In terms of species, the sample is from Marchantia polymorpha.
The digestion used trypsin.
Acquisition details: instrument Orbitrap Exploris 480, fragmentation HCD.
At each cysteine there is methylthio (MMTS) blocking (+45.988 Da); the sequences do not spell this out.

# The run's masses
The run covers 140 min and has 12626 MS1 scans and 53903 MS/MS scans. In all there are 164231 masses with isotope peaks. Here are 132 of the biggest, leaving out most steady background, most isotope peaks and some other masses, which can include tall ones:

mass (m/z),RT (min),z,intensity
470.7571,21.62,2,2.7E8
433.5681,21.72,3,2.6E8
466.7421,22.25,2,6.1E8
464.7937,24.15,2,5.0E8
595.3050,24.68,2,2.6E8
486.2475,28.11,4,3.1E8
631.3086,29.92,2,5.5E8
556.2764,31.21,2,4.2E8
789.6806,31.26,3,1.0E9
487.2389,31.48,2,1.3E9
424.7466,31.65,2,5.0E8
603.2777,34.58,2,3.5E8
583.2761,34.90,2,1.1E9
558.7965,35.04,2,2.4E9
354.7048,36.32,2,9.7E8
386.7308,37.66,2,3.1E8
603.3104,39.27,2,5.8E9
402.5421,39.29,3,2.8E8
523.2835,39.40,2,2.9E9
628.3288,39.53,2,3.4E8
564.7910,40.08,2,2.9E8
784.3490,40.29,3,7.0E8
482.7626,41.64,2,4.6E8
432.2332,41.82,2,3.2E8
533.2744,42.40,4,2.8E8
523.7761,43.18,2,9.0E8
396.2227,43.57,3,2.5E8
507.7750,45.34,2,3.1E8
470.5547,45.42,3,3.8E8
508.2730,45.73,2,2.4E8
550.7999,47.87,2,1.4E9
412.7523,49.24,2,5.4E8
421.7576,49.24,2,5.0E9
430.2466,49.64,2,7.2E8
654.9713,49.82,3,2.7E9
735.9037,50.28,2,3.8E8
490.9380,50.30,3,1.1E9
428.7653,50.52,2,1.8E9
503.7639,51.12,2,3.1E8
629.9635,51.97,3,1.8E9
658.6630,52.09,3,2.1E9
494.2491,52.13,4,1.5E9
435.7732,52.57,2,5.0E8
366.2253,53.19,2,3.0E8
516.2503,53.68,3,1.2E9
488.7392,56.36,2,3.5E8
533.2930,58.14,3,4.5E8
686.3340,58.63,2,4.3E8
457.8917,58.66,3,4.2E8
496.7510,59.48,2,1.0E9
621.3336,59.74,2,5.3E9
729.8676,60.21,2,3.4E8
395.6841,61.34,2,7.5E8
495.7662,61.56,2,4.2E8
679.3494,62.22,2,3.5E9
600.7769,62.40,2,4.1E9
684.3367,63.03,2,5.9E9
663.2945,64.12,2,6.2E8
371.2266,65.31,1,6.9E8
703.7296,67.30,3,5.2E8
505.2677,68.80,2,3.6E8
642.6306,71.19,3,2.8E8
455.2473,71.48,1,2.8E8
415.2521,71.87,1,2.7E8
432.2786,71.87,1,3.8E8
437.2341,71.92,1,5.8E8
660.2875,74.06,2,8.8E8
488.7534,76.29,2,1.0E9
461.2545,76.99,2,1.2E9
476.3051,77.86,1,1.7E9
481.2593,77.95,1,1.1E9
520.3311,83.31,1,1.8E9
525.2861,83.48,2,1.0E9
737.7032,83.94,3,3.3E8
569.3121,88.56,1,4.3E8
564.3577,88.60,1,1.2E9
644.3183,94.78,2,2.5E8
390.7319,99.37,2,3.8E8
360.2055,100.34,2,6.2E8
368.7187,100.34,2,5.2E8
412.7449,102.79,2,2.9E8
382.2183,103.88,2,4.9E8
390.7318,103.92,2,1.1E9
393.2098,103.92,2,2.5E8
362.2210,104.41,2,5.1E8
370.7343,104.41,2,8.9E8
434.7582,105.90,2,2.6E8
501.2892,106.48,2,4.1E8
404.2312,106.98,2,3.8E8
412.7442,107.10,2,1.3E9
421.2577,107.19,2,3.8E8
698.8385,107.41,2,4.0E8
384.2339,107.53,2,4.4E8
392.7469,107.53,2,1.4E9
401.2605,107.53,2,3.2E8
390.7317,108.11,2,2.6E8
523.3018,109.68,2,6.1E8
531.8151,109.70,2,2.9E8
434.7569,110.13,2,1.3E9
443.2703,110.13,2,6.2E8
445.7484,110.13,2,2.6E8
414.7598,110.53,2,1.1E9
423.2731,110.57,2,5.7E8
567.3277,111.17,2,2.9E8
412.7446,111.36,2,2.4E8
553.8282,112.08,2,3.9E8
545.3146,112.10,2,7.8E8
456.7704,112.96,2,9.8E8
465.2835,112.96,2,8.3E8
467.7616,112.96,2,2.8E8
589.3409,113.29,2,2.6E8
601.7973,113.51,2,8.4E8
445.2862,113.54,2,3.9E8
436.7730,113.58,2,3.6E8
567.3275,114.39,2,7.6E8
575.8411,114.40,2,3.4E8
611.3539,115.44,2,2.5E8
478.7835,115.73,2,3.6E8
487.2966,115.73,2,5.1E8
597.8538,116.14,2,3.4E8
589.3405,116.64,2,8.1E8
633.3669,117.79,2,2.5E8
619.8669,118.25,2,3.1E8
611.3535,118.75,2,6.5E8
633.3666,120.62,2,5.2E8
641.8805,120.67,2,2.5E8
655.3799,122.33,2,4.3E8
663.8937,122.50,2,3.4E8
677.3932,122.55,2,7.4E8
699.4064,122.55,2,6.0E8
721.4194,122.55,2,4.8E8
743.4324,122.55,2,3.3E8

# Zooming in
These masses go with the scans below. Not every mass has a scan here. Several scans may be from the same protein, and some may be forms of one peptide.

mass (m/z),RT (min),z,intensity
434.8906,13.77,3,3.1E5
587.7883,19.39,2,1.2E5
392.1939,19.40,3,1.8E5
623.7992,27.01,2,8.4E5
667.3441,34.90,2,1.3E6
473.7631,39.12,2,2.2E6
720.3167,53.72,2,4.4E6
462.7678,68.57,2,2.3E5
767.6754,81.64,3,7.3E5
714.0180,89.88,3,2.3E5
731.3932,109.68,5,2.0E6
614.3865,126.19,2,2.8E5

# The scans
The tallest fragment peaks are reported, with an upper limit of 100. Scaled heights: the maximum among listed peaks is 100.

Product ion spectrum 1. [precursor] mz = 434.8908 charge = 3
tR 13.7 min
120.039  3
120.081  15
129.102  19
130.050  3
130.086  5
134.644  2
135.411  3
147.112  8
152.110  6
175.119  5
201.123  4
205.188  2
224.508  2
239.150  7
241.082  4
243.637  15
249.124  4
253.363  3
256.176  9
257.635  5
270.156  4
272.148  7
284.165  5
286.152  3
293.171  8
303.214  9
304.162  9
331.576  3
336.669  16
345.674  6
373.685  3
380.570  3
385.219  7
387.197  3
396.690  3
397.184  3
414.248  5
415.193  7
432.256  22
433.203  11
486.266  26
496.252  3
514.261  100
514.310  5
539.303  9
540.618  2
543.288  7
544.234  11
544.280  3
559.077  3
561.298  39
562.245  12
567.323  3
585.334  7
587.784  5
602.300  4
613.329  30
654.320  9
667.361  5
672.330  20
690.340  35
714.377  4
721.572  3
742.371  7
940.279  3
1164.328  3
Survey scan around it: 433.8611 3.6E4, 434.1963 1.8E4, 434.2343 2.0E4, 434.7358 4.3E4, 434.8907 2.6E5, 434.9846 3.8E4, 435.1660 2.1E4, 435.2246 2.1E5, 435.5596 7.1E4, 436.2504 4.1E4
Ranking:
- VREEVEEERK (confidence 0.99)
Explained peaks: b2-NH3++ = 120.081 | y1-H2O = 129.102 | y1-NH3 = 130.086 | y1 = 147.112 | y2++ = 152.110 | b2-NH3 = 239.150 | b4-NH3++ = 249.124 | b2 = 256.176 | b4++ = 257.635 | y4-H2O++ = 272.148 | internal RE = 286.152 | y2 = 303.214 | y5-H2O++ = 336.669 | y5++ = 345.674 | b3 = 385.219 | internal REE-H2O = 397.184 | y3-H2O = 414.248 | internal REE = 415.193 | y3 = 432.256 | a4 = 486.266 | b4-H2O = 496.252 | b4 = 514.261 | y4-H2O = 543.288 | internal EEER = 544.234 | y4 = 561.298 | a5 = 585.334 | y9++ = 602.300 | b5 = 613.329 | y5-H2O = 672.330 | y5 = 690.340 | a6 = 714.377 | b6 = 742.371

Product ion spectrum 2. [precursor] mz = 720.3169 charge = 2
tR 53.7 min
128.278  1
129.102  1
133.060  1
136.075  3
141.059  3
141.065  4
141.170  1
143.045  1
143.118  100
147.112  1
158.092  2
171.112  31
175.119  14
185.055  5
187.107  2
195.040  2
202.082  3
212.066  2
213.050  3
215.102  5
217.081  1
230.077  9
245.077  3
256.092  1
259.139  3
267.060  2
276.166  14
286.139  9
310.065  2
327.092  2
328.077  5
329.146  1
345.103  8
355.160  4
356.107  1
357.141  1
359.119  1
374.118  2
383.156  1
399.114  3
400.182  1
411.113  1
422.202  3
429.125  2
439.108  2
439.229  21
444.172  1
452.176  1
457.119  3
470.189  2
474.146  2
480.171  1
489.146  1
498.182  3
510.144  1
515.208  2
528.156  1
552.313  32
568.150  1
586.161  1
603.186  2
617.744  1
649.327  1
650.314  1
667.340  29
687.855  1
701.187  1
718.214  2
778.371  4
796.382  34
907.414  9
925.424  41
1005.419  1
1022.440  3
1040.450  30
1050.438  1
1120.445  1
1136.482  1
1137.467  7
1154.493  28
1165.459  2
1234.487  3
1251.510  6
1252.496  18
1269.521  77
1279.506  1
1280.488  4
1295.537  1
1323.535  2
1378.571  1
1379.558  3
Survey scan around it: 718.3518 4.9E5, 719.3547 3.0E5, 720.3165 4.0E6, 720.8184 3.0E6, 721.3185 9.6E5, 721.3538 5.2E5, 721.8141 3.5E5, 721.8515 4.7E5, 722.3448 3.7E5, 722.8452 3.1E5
Ranking:
- AVDNDEEDLYTR (confidence 0.99)
Explained peaks: immonium Y = 136.075 | a2 = 143.118 | y1-NH3 = 158.092 | b2 = 171.112 | y1 = 175.119 | internal VD-CO = 187.107 | internal DN-CO = 202.082 | internal VD = 215.102 | internal DE-CO = 217.081 | internal DN = 230.077 | internal DE = 245.077 | y2-NH3 = 259.139 | y2 = 276.166 | b3 = 286.139 | internal VDN = 329.146 | internal DND = 345.103 | internal DEE-H2O = 356.107 | internal NDE = 359.119 | internal DEE = 374.118 | b4-NH3 = 383.156 | b4 = 400.182 | y3-NH3 = 422.202 | y3 = 439.229 | internal VDND = 444.172 | internal DNDE = 474.146 | internal DEED = 489.146 | b5-NH3 = 498.182 | b5 = 515.208 | y4 = 552.313 | y5-H2O = 649.327 | y5-NH3 = 650.314 | y5 = 667.340 | y6-H2O = 778.371 | y6 = 796.382 | y7-H2O = 907.414 | y7 = 925.424 | y8-H2O = 1022.440 | y8 = 1040.450 | y9-H2O = 1136.482 | y9-NH3 = 1137.467 | y9 = 1154.493 | y10-H2O = 1251.510 | y10-NH3 = 1252.496 | y10 = 1269.521

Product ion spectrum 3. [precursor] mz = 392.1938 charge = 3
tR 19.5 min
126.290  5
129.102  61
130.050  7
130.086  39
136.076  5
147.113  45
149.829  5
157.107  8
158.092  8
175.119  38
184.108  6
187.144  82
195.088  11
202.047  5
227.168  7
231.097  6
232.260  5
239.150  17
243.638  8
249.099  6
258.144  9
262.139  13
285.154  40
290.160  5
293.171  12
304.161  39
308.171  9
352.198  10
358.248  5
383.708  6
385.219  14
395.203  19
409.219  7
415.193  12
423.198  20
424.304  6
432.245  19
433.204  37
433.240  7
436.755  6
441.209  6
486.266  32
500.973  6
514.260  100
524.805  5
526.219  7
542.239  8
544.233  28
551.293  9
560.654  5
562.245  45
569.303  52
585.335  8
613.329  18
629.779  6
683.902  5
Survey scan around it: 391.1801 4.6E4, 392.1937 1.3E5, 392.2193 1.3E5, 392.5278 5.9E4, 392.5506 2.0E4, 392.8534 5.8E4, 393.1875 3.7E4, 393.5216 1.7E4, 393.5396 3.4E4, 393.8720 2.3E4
Relative to scan 1, the neutral mass is about 128.09 Da lighter. The peaks in common include scan 1's b3, b4 and b5. Shifted by that mass: scan 1's y2 to 175.119 (y1 here), y3 to 304.161 (y2 here), y4 to 433.204 (y3 here), y5 to 562.245 (y4 here).
Ranking:
- VREEVEEER (confidence 0.99)
Explained peaks: y1-H2O = 157.107 | y1-NH3 = 158.092 | y1 = 175.119 | b3-H2O++ = 184.108 | b2-NH3 = 239.150 | y2 = 304.161 | b3 = 385.219 | y3-H2O = 415.193 | y3 = 433.204 | a4 = 486.266 | b4 = 514.260 | y4-H2O = 544.233 | y4 = 562.245 | a5 = 585.335 | b5 = 613.329

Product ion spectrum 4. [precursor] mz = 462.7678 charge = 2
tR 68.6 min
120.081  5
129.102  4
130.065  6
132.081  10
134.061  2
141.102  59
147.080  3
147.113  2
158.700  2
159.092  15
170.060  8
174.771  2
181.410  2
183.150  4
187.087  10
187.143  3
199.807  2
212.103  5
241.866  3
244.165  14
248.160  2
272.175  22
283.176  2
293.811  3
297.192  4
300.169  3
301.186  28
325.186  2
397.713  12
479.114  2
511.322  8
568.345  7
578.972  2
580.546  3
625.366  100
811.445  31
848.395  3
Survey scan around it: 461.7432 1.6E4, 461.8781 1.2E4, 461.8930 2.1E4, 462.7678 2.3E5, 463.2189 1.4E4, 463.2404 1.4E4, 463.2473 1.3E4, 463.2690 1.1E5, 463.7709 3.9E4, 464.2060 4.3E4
Ranking:
- LWGGPIGPK (confidence 0.99)
Explained peaks: y1-H2O = 129.102 | y1 = 147.113 | immonium W = 159.092 | internal GGP = 212.103 | y2 = 244.165 | a2 = 272.175 | y3-H2O = 283.176 | b2 = 300.169 | y3 = 301.186 | internal GGPI = 325.186 | y8-NH3++ = 397.713 | y5 = 511.322 | y6 = 568.345 | y7 = 625.366 | y8 = 811.445

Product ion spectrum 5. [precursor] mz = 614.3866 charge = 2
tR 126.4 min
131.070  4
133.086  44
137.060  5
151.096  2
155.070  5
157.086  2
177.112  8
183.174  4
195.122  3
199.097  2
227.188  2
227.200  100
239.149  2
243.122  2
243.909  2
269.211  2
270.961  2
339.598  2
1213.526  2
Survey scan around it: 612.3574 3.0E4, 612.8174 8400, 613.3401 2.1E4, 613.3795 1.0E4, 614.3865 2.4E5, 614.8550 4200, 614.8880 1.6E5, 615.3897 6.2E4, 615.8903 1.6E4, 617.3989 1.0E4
Ranking: unassigned

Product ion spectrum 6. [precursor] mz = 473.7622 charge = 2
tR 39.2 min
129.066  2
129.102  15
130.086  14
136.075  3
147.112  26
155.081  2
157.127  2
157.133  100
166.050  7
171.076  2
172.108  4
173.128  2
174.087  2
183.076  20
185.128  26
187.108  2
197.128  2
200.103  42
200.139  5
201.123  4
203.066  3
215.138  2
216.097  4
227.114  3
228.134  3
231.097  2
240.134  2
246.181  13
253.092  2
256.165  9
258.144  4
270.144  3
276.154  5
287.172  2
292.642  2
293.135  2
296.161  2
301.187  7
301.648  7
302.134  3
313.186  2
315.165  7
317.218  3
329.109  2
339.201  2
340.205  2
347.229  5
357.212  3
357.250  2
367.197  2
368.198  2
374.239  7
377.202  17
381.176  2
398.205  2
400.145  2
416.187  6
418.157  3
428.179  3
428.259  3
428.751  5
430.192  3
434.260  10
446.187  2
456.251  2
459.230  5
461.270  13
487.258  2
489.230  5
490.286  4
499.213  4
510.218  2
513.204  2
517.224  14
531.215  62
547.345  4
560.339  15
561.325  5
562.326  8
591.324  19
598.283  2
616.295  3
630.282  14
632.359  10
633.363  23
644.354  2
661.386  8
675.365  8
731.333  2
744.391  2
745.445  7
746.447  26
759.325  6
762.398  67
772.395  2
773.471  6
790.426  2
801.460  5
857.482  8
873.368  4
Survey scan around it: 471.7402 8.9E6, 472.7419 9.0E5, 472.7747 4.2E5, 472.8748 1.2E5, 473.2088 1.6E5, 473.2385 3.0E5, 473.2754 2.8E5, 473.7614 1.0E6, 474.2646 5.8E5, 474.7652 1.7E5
Ranking:
- AISDVSGAVK (confidence 0.99)
Explained peaks: y1-H2O = 129.102 | y1-NH3 = 130.086 | y1 = 147.112 | a2 = 157.133 | b2 = 185.128 | internal SGA = 216.097 | internal GAV = 228.134 | y2 = 246.181 | internal SDV = 302.134 | internal VSGA = 315.165 | y3 = 317.218 | y4-NH3 = 357.212 | y4 = 374.239 | y5 = 461.270 | y6 = 560.339 | y7 = 675.365 | y8-H2O = 744.391 | y8 = 762.398
Likely co-fragmented peptide: SRGDDVENLSTVK [z=3] - y3 = 347.229 | b4 = 416.187 | y4 = 434.260 | b5 = 531.215 | y5 = 547.345 | b6 = 630.282 | y6 = 661.386 | b7 = 759.325 | y7 = 790.426 | b8 = 873.368

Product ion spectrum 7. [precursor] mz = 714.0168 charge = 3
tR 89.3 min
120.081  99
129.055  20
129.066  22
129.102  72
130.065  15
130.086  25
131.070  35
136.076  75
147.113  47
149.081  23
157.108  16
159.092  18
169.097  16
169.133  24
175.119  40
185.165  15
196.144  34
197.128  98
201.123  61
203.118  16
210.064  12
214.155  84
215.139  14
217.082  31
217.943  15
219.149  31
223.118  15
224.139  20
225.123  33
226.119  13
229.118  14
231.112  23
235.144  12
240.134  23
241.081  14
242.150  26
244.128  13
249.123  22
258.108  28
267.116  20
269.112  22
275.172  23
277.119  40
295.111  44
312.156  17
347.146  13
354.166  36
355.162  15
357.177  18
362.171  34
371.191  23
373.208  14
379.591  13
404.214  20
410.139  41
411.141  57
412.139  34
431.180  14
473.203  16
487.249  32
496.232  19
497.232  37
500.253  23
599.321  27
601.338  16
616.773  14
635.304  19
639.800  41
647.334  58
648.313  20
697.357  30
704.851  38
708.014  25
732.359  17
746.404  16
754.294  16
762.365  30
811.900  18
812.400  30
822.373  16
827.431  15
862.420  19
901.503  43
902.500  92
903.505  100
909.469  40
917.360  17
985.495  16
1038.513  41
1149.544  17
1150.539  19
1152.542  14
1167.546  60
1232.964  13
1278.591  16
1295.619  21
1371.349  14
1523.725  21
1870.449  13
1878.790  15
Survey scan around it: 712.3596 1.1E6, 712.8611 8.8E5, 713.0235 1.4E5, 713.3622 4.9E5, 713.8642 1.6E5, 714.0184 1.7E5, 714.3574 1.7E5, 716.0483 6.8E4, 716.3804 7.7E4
Ranking:
- QLEFVDIQEEYVKDEQK (confidence 0.99)
Explained peaks: immonium F = 120.081 | y1-H2O = 129.102 | y1-NH3 = 130.086 | immonium Y = 136.076 | y1 = 147.113 | a2 = 214.155 | b2-H2O = 224.139 | b2-NH3 = 225.123 | b2 = 242.150 | y2 = 275.172 | b3-NH3 = 354.166 | internal DIQ = 357.177 | internal FVD = 362.171 | b3 = 371.191 | y3 = 404.214 | b4-H2O = 500.253 | b5-H2O = 599.321 | y10-NH3++ = 639.800 | y5 = 647.334 | y10++ = 648.313 | y11++ = 704.851 | parent-H2O+++ = 708.014 | b6 = 732.359 | y6 = 746.404 | y12++ = 762.365 | y13++ = 811.900 | y13++ 13C = 812.400 | b7-H2O = 827.431 | y7 = 909.469 | y8 = 1038.513 | y9-H2O = 1149.544 | y9-H2O 13C = 1150.539 | y9 = 1167.546 | y10-NH3 = 1278.591 | y10 = 1295.619 | y12 = 1523.725

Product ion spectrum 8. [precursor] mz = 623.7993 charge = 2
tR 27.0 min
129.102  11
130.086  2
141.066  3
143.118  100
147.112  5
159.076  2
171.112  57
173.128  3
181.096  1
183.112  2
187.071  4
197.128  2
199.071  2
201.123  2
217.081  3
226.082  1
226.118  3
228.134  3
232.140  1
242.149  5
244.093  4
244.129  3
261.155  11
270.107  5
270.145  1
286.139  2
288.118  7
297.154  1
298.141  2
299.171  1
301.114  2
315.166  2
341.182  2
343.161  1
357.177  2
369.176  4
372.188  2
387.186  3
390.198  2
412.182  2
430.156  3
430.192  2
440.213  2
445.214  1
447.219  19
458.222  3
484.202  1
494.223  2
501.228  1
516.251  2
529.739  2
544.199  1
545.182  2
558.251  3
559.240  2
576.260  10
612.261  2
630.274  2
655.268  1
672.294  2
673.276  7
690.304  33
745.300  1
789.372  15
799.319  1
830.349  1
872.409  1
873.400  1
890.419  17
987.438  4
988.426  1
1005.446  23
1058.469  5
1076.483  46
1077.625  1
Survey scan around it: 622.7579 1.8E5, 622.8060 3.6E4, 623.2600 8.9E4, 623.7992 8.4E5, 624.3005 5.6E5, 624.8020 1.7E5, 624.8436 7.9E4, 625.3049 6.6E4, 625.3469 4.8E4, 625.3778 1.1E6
Ranking:
- AVADTVNEGENK (confidence 0.99)
Explained peaks: y1-H2O = 129.102 | y1-NH3 = 130.086 | a2 = 143.118 | y1 = 147.112 | internal AD-CO = 159.076 | b2 = 171.112 | internal TV-CO = 173.128 | internal TV-H2O = 183.112 | internal AD = 187.071 | internal DT-H2O = 199.071 | internal TV = 201.123 | internal DT = 217.081 | internal NE-H2O = 226.082 | b3 = 242.149 | internal NE = 244.093 | y2-NH3 = 244.129 | y2 = 261.155 | internal ADT-H2O = 270.107 | internal VAD = 286.139 | internal ADT = 288.118 | internal TVN-H2O = 297.154 | internal NEG = 301.114 | internal TVN = 315.166 | internal VNE = 343.161 | b4 = 357.177 | y3-H2O = 372.188 | internal VADT = 387.186 | y3 = 390.198 | internal NEGE = 430.156 | y4-NH3 = 430.192 | b5-H2O = 440.213 | y4 = 447.219 | b5 = 458.222 | y9-H2O++ = 494.223 | y10-H2O++ = 529.739 | y5-H2O = 558.251 | y5-NH3 = 559.240 | y5 = 576.260 | y6-H2O = 672.294 | y6-NH3 = 673.276 | y6 = 690.304 | y7 = 789.372 | y8-H2O = 872.409 | y8-NH3 = 873.400 | y8 = 890.419 | y9-H2O = 987.438 | y9-NH3 = 988.426 | y9 = 1005.446 | y10-H2O = 1058.469 | y10 = 1076.483

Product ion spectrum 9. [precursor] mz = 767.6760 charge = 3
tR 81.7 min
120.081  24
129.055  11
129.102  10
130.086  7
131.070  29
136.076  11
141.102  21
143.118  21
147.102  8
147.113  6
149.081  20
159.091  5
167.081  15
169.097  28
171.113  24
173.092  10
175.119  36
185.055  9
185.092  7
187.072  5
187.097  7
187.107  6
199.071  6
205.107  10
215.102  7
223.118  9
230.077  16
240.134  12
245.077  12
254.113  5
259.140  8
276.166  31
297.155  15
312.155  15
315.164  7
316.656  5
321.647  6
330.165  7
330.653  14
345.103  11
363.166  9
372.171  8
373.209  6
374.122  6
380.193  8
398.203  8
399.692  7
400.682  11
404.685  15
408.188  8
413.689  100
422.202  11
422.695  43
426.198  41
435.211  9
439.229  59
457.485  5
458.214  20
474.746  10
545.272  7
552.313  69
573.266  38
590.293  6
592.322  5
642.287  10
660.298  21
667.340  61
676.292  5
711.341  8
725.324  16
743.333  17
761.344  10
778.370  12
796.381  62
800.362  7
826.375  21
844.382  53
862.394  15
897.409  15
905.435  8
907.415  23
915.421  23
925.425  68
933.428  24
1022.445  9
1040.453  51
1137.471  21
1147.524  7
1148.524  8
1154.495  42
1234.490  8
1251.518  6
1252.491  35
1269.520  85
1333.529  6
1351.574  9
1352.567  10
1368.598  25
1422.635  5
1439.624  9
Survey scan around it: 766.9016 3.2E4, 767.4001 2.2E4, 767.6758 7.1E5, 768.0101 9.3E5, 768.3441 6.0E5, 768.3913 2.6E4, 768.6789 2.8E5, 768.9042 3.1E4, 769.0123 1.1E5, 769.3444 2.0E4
Compared with scan 2, this peptide measures about 861.39 Da heavier. Shared peaks include scan 2's y3, y4, y5, y6, y7, y8, y9 and y10. Moved by the same mass: that scan's b3 to 1147.524 (b12 here).
Ranking:
- PAAGEFSTTAVDNDEEDLYTR (confidence 0.99)
Explained peaks: immonium F = 120.081 | immonium Y = 136.076 | a2 = 141.102 | internal AV-CO = 143.118 | b2 = 169.097 | internal AV = 171.113 | internal TA = 173.092 | y1 = 175.119 | internal GE = 187.072 | internal VD-CO = 187.107 | internal VD = 215.102 | internal DN = 230.077 | b3 = 240.134 | internal DE = 245.077 | y2-NH3 = 259.140 | y2 = 276.166 | b4 = 297.155 | internal DND = 345.103 | internal TTAV = 373.209 | internal DEE = 374.122 | a5 = 398.203 | b5-H2O = 408.188 | y3-NH3 = 422.202 | b5 = 426.198 | y3 = 439.229 | a6 = 545.272 | y4 = 552.313 | b6 = 573.266 | b7-H2O = 642.287 | b7 = 660.298 | y5 = 667.340 | y11-NH3++ = 676.292 | b8-H2O = 743.333 | b8 = 761.344 | y6-H2O = 778.370 | y6 = 796.381 | b9-H2O = 844.382 | b9 = 862.394 | a10 = 905.435 | y7-H2O = 907.415 | b10-H2O = 915.421 | y7 = 925.425 | b10 = 933.428 | y8-H2O = 1022.445 | y8 = 1040.453 | y9-NH3 = 1137.471 | b12 = 1147.524 | b12 13C = 1148.524 | y9 = 1154.495 | y10-H2O = 1251.518 | y10-NH3 = 1252.491 | y10 = 1269.520 | y11-NH3 = 1351.574 | y11-NH3 13C = 1352.567 | y11 = 1368.598 | y12 = 1439.624

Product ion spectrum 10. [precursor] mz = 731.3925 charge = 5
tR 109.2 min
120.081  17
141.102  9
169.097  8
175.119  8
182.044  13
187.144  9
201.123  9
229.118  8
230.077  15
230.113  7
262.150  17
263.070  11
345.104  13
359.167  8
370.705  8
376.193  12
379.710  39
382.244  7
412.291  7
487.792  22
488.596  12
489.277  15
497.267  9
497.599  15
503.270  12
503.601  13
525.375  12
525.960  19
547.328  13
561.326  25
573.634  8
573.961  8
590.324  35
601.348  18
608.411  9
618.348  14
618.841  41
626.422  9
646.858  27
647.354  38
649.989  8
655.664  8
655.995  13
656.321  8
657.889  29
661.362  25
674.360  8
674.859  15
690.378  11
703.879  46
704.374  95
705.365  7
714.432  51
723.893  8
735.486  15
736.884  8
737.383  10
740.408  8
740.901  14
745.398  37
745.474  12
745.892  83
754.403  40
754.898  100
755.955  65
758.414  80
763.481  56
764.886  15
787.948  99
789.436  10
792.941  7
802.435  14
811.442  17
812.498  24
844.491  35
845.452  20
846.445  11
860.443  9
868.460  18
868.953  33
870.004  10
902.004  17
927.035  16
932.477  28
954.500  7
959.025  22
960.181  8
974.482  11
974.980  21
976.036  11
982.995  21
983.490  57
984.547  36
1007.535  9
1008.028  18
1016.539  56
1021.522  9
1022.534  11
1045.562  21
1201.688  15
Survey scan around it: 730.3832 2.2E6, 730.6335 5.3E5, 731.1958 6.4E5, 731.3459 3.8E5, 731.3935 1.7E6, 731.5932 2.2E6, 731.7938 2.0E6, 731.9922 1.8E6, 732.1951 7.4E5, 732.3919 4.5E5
Ranking: no confident match

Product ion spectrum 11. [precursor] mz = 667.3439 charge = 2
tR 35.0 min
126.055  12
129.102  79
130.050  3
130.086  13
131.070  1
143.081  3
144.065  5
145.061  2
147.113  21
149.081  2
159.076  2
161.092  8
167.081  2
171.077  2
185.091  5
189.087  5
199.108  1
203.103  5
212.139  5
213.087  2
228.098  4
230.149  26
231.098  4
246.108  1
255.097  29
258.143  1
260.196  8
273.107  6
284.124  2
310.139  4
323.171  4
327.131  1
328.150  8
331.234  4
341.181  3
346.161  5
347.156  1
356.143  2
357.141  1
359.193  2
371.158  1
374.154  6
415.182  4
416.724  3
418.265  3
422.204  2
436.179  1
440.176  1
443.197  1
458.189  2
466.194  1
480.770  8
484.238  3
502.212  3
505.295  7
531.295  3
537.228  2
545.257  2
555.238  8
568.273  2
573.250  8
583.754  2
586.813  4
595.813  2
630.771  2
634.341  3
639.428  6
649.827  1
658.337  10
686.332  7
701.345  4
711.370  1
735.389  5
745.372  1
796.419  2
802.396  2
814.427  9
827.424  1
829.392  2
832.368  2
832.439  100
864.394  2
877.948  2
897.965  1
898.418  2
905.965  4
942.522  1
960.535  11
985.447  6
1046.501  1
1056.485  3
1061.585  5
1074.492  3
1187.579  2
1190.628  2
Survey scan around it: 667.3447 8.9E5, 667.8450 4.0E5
Ranking:
- [Acetyl]-TETKPTESSALK (confidence 0.99)
Explained peaks: y1-H2O = 129.102 | y1-NH3 = 130.086 | b1 = 144.065 | y1 = 147.113 | internal SA = 159.076 | internal PT = 199.108 | internal ET-CO = 203.103 | internal TK-H2O = 212.139 | internal ET-H2O = 213.087 | internal SSA-H2O = 228.098 | internal TK = 230.149 | internal ET = 231.098 | internal SSA = 246.108 | b2-H2O = 255.097 | y2 = 260.196 | b2 = 273.107 | internal PTE-H2O = 310.139 | internal PTE = 328.150 | y3 = 331.234 | a3 = 346.161 | b3-H2O = 356.143 | y7-H2O++ = 359.193 | b3 = 374.154 | internal PTES = 415.182 | y8++ = 416.724 | y4 = 418.265 | y9++ = 480.770 | b4-H2O = 484.238 | internal PTESS = 502.212 | y5 = 505.295 | y10++ = 531.295 | internal PTESSA = 573.250 | y11-H2O++ = 586.813 | y11++ = 595.813 | y6 = 634.341 | parent-H2O++ = 658.337 | y7 = 735.389 | y8-H2O = 814.427 | b7 = 829.392 | y8 = 832.439 | b8-H2O = 898.418 | y9-H2O = 942.522 | y9 = 960.535 | b9-H2O = 985.447 | a10 = 1046.501 | b10-H2O = 1056.485 | y10 = 1061.585 | b10 = 1074.492 | b11 = 1187.579 | y11 = 1190.628

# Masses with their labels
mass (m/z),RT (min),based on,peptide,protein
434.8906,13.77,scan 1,VREEVEEERK,Uncharacterized protein (A0A176WNV2)
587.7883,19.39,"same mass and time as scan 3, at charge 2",VREEVEEER,Uncharacterized protein (A0A176WNV2)
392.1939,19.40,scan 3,VREEVEEER,Uncharacterized protein (A0A176WNV2)
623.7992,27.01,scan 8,AVADTVNEGENK,Uncharacterized protein (A0A176WH55)
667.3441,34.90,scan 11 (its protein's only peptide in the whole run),[Acetyl]-TETKPTESSALK,"GDP-mannose 4,6-dehydratase (A0A176WK22) (rests on one peptide)"
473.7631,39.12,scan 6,AISDVSGAVK,Glutamate dehydrogenase (A0A176VW80)
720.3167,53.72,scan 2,AVDNDEEDLYTR,26S proteasome regulatory subunit 6B homolog (A0A176W110)
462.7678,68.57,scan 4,LWGGPIGPK,Uncharacterized protein (A0A176WH55)
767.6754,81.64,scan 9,PAAGEFSTTAVDNDEEDLYTR,26S proteasome regulatory subunit 6B homolog (A0A176W110)
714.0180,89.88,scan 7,QLEFVDIQEEYVKDEQK,26S proteasome regulatory subunit 6B homolog (A0A176W110)
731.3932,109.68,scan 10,unknown,-
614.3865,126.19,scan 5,unknown,-

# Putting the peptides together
- Scans 1 and 3: 2 peptides of Uncharacterized protein (AXG93_2528s1140, A0A176WNV2). These scans cover residues 438-447 of its 900 residues.
- Scans 2, 7 and 9: 3 peptides of 26S proteasome regulatory subunit 6B homolog (AXG93_3310s1180, A0A176W110). These scans cover residues 20-40 and 47-63 of its 415 residues.
- Scans 4 and 8: 2 peptides of Uncharacterized protein (AXG93_3218s1300, A0A176WH55). These scans cover residues 5-13 and 712-723 of its 918 residues.